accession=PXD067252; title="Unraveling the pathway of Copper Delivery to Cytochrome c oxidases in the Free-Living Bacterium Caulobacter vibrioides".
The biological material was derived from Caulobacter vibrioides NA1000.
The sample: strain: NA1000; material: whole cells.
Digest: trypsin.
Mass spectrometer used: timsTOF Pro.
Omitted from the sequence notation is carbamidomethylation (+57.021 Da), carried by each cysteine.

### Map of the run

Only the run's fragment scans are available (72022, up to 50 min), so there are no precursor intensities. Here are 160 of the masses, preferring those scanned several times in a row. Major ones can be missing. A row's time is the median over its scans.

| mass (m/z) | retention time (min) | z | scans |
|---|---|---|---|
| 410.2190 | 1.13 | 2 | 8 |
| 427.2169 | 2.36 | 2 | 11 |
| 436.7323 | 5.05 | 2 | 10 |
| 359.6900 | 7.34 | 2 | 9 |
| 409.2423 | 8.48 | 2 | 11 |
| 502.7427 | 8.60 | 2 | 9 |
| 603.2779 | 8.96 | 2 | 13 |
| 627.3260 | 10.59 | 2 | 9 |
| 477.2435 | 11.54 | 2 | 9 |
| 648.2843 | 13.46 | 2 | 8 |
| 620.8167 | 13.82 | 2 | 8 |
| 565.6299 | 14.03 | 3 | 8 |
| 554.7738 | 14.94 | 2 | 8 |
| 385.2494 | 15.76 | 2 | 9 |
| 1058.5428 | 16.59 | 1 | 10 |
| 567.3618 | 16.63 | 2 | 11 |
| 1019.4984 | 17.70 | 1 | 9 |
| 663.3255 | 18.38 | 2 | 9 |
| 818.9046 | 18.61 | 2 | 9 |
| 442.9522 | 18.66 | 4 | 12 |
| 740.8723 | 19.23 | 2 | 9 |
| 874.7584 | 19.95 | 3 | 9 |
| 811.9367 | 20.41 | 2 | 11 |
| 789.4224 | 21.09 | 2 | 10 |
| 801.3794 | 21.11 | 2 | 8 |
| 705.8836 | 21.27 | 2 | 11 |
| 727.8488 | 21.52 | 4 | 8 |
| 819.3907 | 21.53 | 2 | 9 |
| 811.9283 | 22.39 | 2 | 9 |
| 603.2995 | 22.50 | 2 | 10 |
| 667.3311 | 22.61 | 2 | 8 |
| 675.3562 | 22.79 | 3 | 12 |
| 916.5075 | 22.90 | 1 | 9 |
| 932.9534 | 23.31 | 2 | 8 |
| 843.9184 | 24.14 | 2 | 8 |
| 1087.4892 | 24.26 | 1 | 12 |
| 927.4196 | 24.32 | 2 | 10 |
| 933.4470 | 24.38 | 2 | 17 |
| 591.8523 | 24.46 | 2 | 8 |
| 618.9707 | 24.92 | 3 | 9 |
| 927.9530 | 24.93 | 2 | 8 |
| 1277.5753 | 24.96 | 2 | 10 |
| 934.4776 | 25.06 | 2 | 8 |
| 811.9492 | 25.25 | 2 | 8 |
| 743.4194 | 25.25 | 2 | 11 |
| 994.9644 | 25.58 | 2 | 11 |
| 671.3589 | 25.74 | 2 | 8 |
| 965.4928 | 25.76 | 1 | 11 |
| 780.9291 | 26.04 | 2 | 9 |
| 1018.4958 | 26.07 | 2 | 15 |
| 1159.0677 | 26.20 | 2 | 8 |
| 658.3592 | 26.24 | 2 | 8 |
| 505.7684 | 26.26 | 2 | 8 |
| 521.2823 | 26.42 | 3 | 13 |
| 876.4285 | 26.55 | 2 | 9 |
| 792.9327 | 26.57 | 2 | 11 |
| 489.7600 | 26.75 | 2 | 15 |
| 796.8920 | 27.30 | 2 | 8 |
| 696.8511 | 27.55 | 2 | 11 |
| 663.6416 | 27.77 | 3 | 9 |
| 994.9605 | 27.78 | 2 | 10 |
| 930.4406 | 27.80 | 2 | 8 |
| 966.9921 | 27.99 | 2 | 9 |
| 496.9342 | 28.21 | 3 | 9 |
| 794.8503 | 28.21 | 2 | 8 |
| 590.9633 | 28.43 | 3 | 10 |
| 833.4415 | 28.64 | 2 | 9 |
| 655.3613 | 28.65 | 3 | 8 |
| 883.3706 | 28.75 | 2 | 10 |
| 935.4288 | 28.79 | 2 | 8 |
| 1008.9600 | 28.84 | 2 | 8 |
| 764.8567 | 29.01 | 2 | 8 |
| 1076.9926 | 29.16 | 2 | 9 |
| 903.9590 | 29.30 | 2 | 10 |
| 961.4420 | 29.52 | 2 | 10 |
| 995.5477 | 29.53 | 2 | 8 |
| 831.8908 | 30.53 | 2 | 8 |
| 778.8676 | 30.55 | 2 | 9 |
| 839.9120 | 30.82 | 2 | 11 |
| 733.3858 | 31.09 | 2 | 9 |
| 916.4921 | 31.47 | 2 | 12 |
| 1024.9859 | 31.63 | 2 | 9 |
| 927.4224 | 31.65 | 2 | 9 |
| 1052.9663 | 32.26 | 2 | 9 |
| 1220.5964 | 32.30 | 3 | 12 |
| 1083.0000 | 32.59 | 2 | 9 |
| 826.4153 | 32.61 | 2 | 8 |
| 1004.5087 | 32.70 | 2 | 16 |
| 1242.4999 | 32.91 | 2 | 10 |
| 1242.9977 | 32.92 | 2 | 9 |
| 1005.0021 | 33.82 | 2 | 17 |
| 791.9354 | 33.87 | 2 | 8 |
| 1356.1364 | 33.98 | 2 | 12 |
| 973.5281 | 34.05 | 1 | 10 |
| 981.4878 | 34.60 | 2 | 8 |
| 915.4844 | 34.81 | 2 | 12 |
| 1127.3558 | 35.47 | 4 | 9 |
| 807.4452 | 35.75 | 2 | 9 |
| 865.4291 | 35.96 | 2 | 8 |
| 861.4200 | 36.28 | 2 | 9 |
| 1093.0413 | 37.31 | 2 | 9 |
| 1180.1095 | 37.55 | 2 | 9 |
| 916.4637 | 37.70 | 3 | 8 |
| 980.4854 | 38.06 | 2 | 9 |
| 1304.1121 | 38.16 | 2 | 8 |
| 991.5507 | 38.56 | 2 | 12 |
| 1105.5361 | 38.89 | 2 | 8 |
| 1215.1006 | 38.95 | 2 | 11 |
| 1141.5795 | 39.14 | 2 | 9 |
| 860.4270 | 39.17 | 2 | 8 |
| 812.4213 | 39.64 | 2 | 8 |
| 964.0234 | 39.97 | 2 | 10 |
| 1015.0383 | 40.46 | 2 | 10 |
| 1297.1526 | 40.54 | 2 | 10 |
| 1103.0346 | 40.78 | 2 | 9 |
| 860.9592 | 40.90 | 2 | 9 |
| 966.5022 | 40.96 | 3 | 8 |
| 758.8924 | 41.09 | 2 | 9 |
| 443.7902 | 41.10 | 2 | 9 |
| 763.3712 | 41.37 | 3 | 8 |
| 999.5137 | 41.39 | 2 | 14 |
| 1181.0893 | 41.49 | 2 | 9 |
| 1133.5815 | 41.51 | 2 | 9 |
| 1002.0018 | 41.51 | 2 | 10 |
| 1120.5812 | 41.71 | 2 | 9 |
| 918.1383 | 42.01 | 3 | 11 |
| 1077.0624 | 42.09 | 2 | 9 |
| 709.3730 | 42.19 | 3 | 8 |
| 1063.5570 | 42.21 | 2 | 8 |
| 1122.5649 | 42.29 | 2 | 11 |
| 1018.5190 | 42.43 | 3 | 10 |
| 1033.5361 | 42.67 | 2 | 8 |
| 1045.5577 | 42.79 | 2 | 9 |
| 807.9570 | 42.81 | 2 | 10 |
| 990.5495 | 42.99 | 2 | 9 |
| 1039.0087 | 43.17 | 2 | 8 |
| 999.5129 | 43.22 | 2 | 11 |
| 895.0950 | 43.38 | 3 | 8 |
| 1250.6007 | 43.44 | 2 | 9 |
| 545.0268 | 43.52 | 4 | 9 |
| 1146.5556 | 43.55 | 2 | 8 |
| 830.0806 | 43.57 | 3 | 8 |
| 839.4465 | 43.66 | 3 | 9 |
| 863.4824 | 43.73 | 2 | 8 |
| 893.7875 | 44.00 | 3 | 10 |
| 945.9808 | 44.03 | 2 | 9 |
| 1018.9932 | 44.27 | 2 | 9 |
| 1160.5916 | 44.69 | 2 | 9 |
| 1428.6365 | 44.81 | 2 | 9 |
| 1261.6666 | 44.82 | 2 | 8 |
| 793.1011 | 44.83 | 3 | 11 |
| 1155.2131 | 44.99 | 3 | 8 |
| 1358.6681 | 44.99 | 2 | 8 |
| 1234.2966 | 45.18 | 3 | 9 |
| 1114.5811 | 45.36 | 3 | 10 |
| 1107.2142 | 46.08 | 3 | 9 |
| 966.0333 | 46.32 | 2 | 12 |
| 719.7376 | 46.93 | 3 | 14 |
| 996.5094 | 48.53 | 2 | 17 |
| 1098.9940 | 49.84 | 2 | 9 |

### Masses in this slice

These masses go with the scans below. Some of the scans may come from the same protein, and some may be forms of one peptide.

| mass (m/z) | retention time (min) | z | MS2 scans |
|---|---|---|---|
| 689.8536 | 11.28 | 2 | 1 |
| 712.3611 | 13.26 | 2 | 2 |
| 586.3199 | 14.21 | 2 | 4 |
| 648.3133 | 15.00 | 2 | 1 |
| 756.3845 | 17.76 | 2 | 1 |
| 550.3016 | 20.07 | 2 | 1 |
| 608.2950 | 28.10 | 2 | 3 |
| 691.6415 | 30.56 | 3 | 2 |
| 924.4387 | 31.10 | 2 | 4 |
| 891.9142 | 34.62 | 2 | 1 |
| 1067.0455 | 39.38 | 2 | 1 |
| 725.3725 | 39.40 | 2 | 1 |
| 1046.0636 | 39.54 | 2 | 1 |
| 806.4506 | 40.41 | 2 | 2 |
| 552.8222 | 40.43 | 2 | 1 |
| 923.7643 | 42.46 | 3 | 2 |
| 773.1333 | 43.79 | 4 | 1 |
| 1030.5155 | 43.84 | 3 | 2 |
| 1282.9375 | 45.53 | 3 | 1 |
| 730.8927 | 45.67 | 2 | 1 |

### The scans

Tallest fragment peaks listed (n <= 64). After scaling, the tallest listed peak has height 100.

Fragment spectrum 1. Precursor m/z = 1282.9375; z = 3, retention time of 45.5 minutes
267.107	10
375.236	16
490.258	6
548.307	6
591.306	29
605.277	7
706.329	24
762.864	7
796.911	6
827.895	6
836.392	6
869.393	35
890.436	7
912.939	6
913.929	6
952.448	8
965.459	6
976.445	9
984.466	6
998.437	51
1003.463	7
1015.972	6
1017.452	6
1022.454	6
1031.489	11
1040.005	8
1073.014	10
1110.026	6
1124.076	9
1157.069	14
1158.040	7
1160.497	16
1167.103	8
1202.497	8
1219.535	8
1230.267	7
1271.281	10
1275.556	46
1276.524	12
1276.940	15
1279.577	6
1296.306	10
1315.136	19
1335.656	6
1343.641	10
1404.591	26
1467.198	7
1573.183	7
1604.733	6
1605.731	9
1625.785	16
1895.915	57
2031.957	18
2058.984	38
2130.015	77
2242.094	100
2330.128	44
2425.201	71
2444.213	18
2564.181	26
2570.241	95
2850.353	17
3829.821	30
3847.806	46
Assigned peaks:
267.107: int EH
375.236: y3+
490.258: y4+
591.306: y5+
706.329: y6+
869.393: y7+
912.939: b18++
976.445: y17++
998.437: y8+
1003.463: y18-NH3++
1157.069: b23-NH3++
1160.497: y21-H2O++
1275.556: y11+
1276.940: precursor-H2O+++
1315.136: b26++
1343.641: b27++
1404.591: y12+
1604.733: y14+
1605.731: y14+ iso1
1895.915: b19+
2058.984: b20+
2130.015: b21+
2330.128: b23+
2425.201: b24-H2O+
Rank 1: VVVTAQDGAEHAIAFDEAAYALSLEGGYEYDTDTVR 90%

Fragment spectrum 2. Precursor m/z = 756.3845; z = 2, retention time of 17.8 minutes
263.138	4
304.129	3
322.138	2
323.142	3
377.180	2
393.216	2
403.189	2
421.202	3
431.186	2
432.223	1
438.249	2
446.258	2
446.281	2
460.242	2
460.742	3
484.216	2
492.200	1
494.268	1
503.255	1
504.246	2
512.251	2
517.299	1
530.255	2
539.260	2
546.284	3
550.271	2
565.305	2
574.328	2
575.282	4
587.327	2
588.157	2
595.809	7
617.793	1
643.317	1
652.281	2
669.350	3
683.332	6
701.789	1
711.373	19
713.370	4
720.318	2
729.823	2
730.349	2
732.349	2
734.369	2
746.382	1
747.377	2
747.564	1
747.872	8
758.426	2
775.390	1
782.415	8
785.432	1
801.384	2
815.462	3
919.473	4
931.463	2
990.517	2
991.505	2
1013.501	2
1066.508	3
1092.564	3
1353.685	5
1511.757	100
Assigned peaks:
304.129: b3-H2O+
322.138: b3+
421.202: b4+
446.258: y4+
460.242: y9++
504.246: b5-H2O+
517.299: y5+
546.284: y11++
574.328: y6+
575.282: b6-H2O+
595.809: y12++
617.793: b13-H2O++
683.332: b14++
711.373: y7+
730.349: b7+
747.377: precursor-H2O++
747.872: precursor-NH3++
782.415: y8+
801.384: b8+
919.473: y9+
990.517: y10+
1066.508: b11+
1353.685: y13+
1511.757: precursor+
Rank 1: GTYVTAHAHGAEGIK 99%

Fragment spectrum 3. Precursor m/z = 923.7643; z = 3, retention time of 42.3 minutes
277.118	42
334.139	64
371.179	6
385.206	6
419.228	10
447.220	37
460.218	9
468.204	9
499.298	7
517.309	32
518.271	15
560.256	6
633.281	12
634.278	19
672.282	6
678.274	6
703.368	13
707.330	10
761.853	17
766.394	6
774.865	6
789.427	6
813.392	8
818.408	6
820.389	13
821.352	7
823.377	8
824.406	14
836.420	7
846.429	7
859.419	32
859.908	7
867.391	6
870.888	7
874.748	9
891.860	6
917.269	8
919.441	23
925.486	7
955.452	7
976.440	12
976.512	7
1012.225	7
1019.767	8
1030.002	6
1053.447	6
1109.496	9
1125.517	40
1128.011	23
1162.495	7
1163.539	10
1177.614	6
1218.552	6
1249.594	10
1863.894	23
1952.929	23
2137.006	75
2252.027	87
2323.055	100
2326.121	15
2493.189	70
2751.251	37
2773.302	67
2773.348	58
Assigned peaks:
277.118: b2+
334.139: b3+
419.228: a4+
447.220: b4+
499.298: y5-H2O+
517.309: y5+
518.271: b5+
633.281: b6+
703.368: y7+
774.865: y14++
818.408: y8+
867.391: b15-H2O++
919.441: y9+
976.440: b17++
1053.447: b9+
1863.894: y17+
2137.006: y19+
2252.027: y20+
2323.055: y21+
2493.189: y23+
Rank 1: FEGLADWSFAPHYTEVTDADGTALR 99%

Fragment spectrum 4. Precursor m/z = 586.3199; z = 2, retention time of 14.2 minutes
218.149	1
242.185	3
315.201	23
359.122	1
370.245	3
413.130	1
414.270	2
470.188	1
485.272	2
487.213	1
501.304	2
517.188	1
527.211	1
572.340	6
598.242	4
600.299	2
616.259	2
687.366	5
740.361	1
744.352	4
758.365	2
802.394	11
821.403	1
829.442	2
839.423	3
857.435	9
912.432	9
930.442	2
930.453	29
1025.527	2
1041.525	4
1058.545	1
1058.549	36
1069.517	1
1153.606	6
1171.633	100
Assigned peaks:
218.149: y2+
242.185: b2+
315.201: y3+
359.122: int QDD
370.245: b3+
414.270: y4+
485.272: b4+
487.213: int KQDD
501.304: y5+
572.340: y6+
600.299: b5+
687.366: y7+
740.361: b7-H2O+
758.365: b7+
802.394: y8+
829.442: a8+
839.423: b8-H2O+
857.435: b8+
912.432: y9-H2O+
930.453: y9+
1025.527: b10+
1041.525: y10-NH3+
1058.549: y10+
1171.633: precursor+
Rank 1: IKQDDASVPAK 99%

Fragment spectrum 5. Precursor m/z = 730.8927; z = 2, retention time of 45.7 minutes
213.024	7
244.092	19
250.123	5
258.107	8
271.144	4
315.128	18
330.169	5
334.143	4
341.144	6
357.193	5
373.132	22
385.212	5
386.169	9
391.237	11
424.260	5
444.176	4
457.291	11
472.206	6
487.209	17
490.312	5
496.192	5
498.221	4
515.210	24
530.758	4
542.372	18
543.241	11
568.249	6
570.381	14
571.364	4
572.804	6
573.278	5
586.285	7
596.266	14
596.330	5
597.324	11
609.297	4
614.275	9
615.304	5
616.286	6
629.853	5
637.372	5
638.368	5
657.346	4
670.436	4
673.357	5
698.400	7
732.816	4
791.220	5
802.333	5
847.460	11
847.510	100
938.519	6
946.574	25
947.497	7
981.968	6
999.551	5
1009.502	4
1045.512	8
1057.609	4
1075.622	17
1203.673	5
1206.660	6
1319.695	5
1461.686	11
Assigned peaks:
244.092: int ADG
258.107: b3+
315.128: b4+
373.132: int DGAE
386.169: b5+
391.237: y3+
424.260: y7++
490.312: y4+
515.210: b6+
586.285: a7+
596.266: b7-H2O+
614.275: b7+
637.372: y5+
847.510: y7+
946.574: y8+
1057.609: y9-H2O+
1075.622: y9+
1203.673: y11+
Rank 1: AADGAEVPIFVLMK 99%

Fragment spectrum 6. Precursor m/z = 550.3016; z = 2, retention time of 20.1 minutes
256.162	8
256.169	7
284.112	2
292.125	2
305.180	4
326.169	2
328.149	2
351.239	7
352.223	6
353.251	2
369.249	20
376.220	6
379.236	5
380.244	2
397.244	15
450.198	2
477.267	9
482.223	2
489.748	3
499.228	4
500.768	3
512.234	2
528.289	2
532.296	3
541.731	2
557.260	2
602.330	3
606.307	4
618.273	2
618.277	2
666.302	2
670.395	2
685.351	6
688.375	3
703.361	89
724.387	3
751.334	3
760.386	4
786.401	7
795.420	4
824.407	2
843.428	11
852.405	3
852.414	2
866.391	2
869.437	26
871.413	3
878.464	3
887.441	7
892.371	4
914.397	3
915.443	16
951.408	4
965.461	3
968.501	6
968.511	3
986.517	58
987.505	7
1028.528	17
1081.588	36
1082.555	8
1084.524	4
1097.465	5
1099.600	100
Assigned peaks:
305.180: y3+
328.149: int PET
369.249: a4+
376.220: y4+
379.236: b4-H2O+
397.244: b4+
477.267: y5+
606.307: y6+
685.351: y7-H2O+
703.361: y7+
724.387: b7+
786.401: y8+
795.420: b8+
869.437: y9-H2O+
878.464: b9-H2O+
887.441: y9+
968.501: y10-H2O+
986.517: y10+
1099.600: precursor+
Rank 1: LVTT[Dehydrated]PETATGK 75%; or LVT[Dehydrated]TPETATGK 15%

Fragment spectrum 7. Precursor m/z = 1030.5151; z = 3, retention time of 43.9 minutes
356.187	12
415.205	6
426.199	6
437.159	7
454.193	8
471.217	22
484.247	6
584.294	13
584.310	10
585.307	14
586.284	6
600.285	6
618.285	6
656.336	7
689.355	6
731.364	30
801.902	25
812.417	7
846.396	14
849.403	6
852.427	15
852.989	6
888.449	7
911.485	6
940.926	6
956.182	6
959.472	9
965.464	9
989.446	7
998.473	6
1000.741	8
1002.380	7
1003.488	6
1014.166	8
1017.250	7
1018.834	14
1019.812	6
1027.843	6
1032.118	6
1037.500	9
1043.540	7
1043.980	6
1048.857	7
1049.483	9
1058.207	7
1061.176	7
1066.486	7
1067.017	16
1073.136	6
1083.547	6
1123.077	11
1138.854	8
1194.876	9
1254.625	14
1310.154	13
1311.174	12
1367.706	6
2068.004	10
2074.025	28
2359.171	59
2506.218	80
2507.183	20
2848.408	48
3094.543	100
Assigned peaks:
356.187: b3+
454.193: b4-NH3+
471.217: b4+
584.310: b5+
731.364: b6+
801.902: y13++
846.396: b7+
852.427: y14++
959.472: b8+
1310.154: y23++
2074.025: y18+
2359.171: y21+
2506.218: y22+
2848.408: y25+
Rank 1: IQNDLFDLGADLATPEQHGKPEWEPLR 90%

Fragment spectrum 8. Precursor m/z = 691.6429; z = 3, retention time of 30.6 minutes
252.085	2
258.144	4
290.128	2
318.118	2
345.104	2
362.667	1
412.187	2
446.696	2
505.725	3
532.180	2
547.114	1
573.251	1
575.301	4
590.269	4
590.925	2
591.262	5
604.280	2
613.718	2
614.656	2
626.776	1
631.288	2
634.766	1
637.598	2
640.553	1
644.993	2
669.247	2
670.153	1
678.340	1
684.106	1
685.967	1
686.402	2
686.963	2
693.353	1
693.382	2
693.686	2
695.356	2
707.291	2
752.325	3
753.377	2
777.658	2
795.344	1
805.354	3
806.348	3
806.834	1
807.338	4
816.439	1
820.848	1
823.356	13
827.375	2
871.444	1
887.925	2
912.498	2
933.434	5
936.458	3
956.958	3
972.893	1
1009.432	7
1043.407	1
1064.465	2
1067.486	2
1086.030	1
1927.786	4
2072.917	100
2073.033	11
Assigned peaks:
258.144: y2-NH3+
412.187: b7++
575.301: y4+
685.967: precursor-NH3+++
752.325: b6+
805.354: y6+
806.834: b13++
823.356: b7+
933.434: y7+
1009.432: b8+
1064.465: y8+
2072.917: precursor+
Rank 1: TRTDDYAWMKDDNWQK 90%

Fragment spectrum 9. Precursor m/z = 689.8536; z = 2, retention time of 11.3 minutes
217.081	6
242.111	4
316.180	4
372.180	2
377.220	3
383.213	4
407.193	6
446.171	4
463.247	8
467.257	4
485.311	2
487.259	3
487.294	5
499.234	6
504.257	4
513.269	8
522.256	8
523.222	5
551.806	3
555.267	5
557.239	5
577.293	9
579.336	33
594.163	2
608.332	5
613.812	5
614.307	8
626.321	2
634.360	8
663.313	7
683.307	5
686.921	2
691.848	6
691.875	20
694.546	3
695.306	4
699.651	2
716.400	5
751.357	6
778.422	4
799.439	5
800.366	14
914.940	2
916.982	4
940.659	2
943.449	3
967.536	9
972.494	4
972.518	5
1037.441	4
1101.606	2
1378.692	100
Assigned peaks:
383.213: y3+
407.193: b3+
579.336: y5+
608.332: y11++
663.313: b6+
716.400: y6+
800.366: b7+
972.518: y9+
Rank 1: YDKGAQHPVHAR 90%

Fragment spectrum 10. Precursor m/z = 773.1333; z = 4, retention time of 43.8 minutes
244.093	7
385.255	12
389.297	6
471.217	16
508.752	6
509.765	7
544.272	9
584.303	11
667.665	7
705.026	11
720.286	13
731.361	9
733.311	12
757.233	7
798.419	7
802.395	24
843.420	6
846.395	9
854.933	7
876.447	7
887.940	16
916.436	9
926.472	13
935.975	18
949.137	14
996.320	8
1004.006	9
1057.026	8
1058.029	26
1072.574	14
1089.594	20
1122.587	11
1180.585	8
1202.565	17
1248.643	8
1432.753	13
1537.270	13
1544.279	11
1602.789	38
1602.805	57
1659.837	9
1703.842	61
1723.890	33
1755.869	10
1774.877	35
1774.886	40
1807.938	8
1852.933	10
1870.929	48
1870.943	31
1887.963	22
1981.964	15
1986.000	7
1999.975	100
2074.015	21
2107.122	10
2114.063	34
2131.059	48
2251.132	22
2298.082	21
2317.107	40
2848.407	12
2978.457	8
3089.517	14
Same neutral mass as scan 7, at another charge and at about the same time. Recurring here: that scan's b4+, b5+, b6+, b7+, y18+ and y25+.
Assigned peaks:
244.093: int GAD
385.255: y3+
471.217: b4+
584.303: b5+
731.361: b6+
843.420: y14-H2O++
846.395: b7+
887.940: y15++
926.472: y7+
935.975: y16-NH3++
1057.026: y19-H2O++
1122.587: y20++
1202.565: b11+
1248.643: y10+
1602.805: y13+
1703.842: y14+
1774.886: y15+
1870.943: y16-NH3+
1887.963: y16+
1986.000: y17-NH3+
2074.015: y18+
2114.063: y19-NH3+
2131.059: y19+
2848.407: y25+
3089.517: precursor+
Rank 1: IQNDLFDLGADLATPEQHGKPEWEPLR 99%
Looks chimeric with: SDLEM[Oxidation]QYETLQEELMALKK, 3+, precursor 772.38. Ions: b6+ 720.286, y9+ 1089.594, y14+ 1723.890, y15+ 1870.929, y16+ 1999.975

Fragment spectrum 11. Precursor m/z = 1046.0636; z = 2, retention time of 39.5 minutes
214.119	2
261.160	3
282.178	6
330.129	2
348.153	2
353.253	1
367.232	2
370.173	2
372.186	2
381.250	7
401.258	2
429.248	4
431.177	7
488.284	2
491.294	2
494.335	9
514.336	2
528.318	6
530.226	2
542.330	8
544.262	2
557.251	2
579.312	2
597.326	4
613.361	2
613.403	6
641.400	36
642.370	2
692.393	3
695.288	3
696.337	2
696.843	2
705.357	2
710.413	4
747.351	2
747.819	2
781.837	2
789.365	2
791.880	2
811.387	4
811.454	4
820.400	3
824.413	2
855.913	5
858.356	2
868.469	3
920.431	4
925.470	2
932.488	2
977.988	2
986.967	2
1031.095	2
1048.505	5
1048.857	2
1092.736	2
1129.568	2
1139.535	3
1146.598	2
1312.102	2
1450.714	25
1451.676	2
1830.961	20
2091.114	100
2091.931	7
Assigned peaks:
261.160: b2+
282.178: int PAL
372.186: y3-H2O+
381.250: int PALV
429.248: b4+
514.336: a5+
542.330: b5+
613.403: a6+
641.400: b6+
1139.535: y10+
1450.714: y13+
1830.961: b17+
2091.114: precursor+
Rank 1: IFPALVPITPEHASVEENK 90%

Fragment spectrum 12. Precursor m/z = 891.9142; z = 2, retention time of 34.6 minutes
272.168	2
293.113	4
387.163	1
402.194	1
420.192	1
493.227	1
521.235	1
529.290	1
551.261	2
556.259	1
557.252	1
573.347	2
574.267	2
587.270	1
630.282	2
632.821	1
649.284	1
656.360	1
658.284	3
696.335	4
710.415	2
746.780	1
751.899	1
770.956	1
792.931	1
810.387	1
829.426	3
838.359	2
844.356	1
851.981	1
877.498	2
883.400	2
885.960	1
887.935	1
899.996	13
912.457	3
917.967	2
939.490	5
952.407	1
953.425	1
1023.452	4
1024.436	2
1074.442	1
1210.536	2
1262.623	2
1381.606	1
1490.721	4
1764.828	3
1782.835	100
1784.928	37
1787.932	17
Assigned peaks:
293.113: b2+
493.227: a4+
521.235: b4+
573.347: y4+
658.284: b5+
696.335: y10++
710.415: y5+
810.387: y12++
844.356: b6+
883.400: precursor-NH3++
939.490: y7+
1262.623: y9+
1490.721: y11+
1782.835: precursor+
Rank 1: YEVEHWNDHWVIR 90%
Looks chimeric with: AAMAGTAWANDTAFDNR, 2+, precursor 891.90. Ions: y4+ 551.261, b7+ 574.267, y8+ 952.407, y9+ 1023.452, y12+ 1381.606

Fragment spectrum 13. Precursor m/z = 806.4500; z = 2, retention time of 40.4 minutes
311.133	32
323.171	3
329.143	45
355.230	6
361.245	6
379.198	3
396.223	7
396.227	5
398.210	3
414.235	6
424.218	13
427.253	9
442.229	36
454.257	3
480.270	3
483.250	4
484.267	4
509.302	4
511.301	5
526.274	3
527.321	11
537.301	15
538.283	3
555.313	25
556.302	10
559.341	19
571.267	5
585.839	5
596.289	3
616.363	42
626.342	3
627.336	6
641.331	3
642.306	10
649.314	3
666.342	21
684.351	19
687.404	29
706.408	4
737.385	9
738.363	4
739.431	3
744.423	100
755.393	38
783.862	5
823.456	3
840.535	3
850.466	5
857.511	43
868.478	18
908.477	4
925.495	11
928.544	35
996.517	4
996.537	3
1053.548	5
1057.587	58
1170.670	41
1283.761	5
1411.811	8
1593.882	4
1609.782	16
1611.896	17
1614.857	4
Assigned peaks:
311.133: b3-H2O+
329.143: b3+
361.245: y3+
414.235: a4+
424.218: b4-H2O+
427.253: int ILEA
442.229: b4+
527.321: a5+
537.301: b5-H2O+
538.283: b5-NH3+
555.313: b5+
559.341: y5+
585.839: y12++
616.363: y6+
666.342: b6-H2O+
684.351: b6+
687.404: y7+
706.408: y14++
737.385: b7-H2O+
738.363: b7-NH3+
744.423: y8+
755.393: b7+
850.466: b8-H2O+
857.511: y9+
868.478: b8+
908.477: b9-NH3+
925.495: b9+
928.544: y10+
996.537: b10+
1053.548: b11+
1057.587: y11+
1170.670: y12+
1283.761: y13+
1411.811: y14+
1611.896: precursor+
Rank 1: EAQILEALGAGPTTIK 99%

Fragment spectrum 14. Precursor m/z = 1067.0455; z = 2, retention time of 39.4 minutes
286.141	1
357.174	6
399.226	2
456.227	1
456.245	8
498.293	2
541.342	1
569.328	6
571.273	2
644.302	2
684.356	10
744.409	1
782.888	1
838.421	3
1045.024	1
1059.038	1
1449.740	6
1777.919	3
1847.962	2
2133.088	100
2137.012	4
Assigned peaks:
286.141: b3+
357.174: b4+
399.226: int EVAV
456.245: b5+
569.328: b6+
684.356: b7+
744.409: y6+
782.888: y14++
838.421: b9+
1449.740: y13+
1847.962: y17+
2133.088: precursor+
Rank 1: GEVAVIDPGPDLPEHFEALK 90%

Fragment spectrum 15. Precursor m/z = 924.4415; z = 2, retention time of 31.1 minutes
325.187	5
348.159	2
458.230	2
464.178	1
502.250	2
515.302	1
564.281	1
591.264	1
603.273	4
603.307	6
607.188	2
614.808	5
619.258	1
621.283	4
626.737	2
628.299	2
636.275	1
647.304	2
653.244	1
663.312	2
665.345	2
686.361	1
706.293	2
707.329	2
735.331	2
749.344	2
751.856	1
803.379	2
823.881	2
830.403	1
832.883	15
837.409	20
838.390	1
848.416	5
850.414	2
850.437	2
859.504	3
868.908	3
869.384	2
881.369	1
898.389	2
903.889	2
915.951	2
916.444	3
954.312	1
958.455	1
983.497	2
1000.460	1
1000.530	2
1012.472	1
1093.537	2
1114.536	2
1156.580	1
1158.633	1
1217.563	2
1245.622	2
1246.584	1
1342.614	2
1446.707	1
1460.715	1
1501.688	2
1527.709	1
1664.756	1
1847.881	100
Assigned peaks:
603.273: b6-H2O+
603.307: y5+
621.283: b6+
663.312: y12-NH3++
749.344: b8+
823.881: y15-NH3++
830.403: b9-H2O+
837.409: y7+
848.416: b9+
1000.460: y8+
1156.580: y10+
1342.614: y12+
1847.881: precursor+
Rank 1: IAYGTDAGVYPHGWNAR 90%

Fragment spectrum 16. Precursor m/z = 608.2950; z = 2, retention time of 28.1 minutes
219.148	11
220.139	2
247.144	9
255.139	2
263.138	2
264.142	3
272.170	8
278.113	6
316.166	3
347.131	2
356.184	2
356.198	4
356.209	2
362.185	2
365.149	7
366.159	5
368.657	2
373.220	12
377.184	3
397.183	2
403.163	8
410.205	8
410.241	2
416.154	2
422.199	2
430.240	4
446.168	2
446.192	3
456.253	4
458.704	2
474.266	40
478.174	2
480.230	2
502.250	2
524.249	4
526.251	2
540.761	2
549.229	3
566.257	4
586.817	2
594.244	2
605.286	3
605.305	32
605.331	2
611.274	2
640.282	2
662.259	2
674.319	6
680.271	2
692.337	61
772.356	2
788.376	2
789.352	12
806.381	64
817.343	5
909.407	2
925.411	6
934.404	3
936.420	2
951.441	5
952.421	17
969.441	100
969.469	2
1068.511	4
Assigned peaks:
219.148: a2+
247.144: b2+
263.138: int VY
272.170: y2+
278.113: int YN
373.220: y3+
410.205: b3+
456.253: y4-H2O+
474.266: y4+
524.249: b4+
526.251: y9-NH3++
605.305: y5+
611.274: b5+
674.319: y6-H2O+
692.337: y6+
788.376: y7-H2O+
789.352: y7-NH3+
806.381: y7+
951.441: y8-H2O+
952.421: y8-NH3+
969.441: y8+
1068.511: y9+
Rank 1: FVYNSMTTPR 99%

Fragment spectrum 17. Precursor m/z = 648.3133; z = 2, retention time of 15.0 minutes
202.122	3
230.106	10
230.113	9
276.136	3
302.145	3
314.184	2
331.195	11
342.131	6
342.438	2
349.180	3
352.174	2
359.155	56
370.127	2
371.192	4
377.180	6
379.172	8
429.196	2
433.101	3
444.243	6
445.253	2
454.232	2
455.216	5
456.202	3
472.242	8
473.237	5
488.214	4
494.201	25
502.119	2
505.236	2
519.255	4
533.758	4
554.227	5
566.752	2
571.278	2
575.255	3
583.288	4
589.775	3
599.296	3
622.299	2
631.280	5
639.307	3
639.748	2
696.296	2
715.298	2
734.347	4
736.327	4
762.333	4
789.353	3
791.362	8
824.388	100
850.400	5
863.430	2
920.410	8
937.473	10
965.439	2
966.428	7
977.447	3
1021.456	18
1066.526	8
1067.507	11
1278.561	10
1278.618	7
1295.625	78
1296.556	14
Assigned peaks:
202.122: a2+
230.113: b2+
331.195: y3+
342.131: b3-NH3+
359.155: b3+
371.192: int QEI
379.172: int PSGH
429.196: y4-NH3+
444.243: a4+
454.232: b4-H2O+
455.216: b4-NH3+
472.242: b4+
494.201: int PSGHD
533.758: y10++
566.752: b11-NH3++
575.255: b11++
583.288: y5+
622.299: y6-H2O+
639.307: precursor-H2O++
824.388: y8+
850.400: b8+
937.473: y9+
965.439: b9+
1066.526: y10+
1295.625: precursor+
Rank 1: TQEIPSGHDPSK 99%

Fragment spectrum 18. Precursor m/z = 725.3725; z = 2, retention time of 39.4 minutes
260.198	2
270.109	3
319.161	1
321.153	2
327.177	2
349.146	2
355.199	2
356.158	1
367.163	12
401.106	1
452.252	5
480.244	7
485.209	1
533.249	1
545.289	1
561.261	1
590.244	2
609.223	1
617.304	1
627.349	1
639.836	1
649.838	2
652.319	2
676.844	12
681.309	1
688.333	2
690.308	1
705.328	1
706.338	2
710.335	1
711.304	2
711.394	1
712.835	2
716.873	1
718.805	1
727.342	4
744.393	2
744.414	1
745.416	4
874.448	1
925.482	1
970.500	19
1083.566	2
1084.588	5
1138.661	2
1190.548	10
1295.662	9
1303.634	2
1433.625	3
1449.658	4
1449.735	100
Assigned peaks:
260.198: y2+
270.109: int GPD
349.146: b4-H2O+
367.163: b4+
452.252: a5+
480.244: b5+
652.319: b12++
676.844: y12++
688.333: b7-H2O+
706.338: b7+
744.414: y6+
970.500: y8+
1083.566: y9+
1190.548: b11+
1295.662: y11+
1303.634: b12+
1449.735: precursor+
Rank 1: PGPDLPEHFEALK 99%

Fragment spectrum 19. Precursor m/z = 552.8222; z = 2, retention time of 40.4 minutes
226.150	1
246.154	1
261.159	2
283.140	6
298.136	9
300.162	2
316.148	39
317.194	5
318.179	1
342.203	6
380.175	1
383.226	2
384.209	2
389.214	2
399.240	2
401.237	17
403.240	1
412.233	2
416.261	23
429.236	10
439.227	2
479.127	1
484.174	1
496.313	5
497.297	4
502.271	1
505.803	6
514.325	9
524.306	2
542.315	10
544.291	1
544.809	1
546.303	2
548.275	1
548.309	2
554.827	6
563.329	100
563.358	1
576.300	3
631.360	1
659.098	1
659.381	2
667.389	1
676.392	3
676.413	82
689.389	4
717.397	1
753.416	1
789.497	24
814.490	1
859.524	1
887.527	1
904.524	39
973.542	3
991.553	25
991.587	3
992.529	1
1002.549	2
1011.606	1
Assigned peaks:
246.154: y2+
261.159: int LF
298.136: b3-H2O+
300.162: y3-NH3+
316.148: b3+
317.194: y3+
318.179: int FVA
342.203: int DLL
389.214: int FVAA
399.240: y4-NH3+
401.237: a4+
416.261: y4+
429.236: b4+
514.325: a5+
524.306: b5-H2O+
542.315: b5+
546.303: y5-NH3+
563.329: y5+
659.381: y6-NH3+
676.413: y6+
689.389: b6+
789.497: y7+
904.524: y8+
973.542: y9-H2O+
991.553: y9+
Rank 1: LSDLLFVAAR 99%

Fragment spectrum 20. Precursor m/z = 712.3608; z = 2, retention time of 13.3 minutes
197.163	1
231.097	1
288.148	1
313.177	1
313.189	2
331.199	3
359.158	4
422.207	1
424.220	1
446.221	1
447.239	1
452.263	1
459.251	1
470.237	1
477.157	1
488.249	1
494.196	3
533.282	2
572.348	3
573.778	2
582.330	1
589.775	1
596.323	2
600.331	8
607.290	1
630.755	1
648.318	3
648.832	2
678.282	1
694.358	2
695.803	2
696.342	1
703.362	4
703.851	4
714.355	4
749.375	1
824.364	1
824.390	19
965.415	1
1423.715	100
Compared with scan 17, the neutral mass is about 128.10 Da heavier. The peaks in common include that scan's y3+ and y8+. Moved by the same mass: that scan's b4+ to 600.331 (b5+ here).
Assigned peaks:
313.189: y3-H2O+
331.199: y3+
359.158: int TQE
446.221: y4+
582.330: b5-H2O+
600.331: b5+
648.318: y12++
703.362: precursor-H2O++
703.851: precursor-NH3++
824.390: y8+
1423.715: precursor+
Rank 1: KTQEIPSGHDPSK 90%

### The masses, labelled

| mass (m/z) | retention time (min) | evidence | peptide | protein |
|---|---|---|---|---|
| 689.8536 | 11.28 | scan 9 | YDKGAQHPVHAR | ptrB |
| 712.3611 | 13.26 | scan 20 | KTQEIPSGHDPSK | ptrB |
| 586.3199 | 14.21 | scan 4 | IKQDDASVPAK | ptrB |
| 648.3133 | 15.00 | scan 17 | TQEIPSGHDPSK | ptrB |
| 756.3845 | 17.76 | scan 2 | GTYVTAHAHGAEGIK | Metallo-dependent hydrolase (A0A0H3CCS1) |
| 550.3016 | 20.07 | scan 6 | LVTT[Dehydrated]PETATGK (site uncertain) | ptrB |
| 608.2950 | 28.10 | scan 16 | FVYNSMTTPR | ptrB |
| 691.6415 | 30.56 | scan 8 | TRTDDYAWMKDDNWQK | ptrB |
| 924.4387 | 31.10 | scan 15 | IAYGTDAGVYPHGWNAR | Metallo-dependent hydrolase (A0A0H3CCS1) |
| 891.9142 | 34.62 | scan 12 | YEVEHWNDHWVIR | ptrB |
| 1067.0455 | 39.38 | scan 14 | GEVAVIDPGPDLPEHFEALK | Hydroxyacylglutathione hydrolase (A0A0H3C530) |
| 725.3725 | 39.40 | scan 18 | PGPDLPEHFEALK | Hydroxyacylglutathione hydrolase (A0A0H3C530) |
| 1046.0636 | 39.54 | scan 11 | IFPALVPITPEHASVEENK | dhmA |
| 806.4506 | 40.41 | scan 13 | EAQILEALGAGPTTIK | Hydroxyacylglutathione hydrolase (A0A0H3C530) |
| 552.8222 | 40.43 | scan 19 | LSDLLFVAAR | Corrinoid adenosyltransferase (A0A0H3C685) |
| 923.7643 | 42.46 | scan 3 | FEGLADWSFAPHYTEVTDADGTALR | dhmA |
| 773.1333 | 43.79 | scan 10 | IQNDLFDLGADLATPEQHGKPEWEPLR | Corrinoid adenosyltransferase (A0A0H3C685) |
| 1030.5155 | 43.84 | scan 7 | IQNDLFDLGADLATPEQHGKPEWEPLR | Corrinoid adenosyltransferase (A0A0H3C685) |
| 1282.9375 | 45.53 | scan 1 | VVVTAQDGAEHAIAFDEAAYALSLEGGYEYDTDTVR | ptrB |
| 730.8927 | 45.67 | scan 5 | AADGAEVPIFVLMK | ptrB |

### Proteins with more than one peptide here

- Scans 1, 4, 5, 6, 8, 9, 12, 16, 17 and 20: 10 peptides of Protease II PtrB (ptrB, A0A0H3C724). These scans cover residues 56-71, 116-126, 136-147, 316-328, 339-349, 386-431, 447-459 and 469-482 of its 730 residues.
- Scans 2 and 15: 2 peptides of Metallo-dependent hydrolase (CCNA_03225, A0A0H3CCS1). These scans cover residues 248-262 and 341-357 of its 431 residues.
- Scans 3 and 11: 2 peptides of Haloalkane dehalogenase (dhmA, B8H3S9). These scans cover residues 11-35 and 210-228 of its 302 residues.
- Scans 7, 10 and 19: 2 peptides of Corrinoid adenosyltransferase (CCNA_00766, A0A0H3C685). These scans cover residues 65-91 and 165-174 of its 192 residues.
- Scans 13, 14 and 18: 3 peptides of Hydroxyacylglutathione hydrolase (CCNA_00971, A0A0H3C530). These scans cover residues 46-65 and 232-247 of its 297 residues.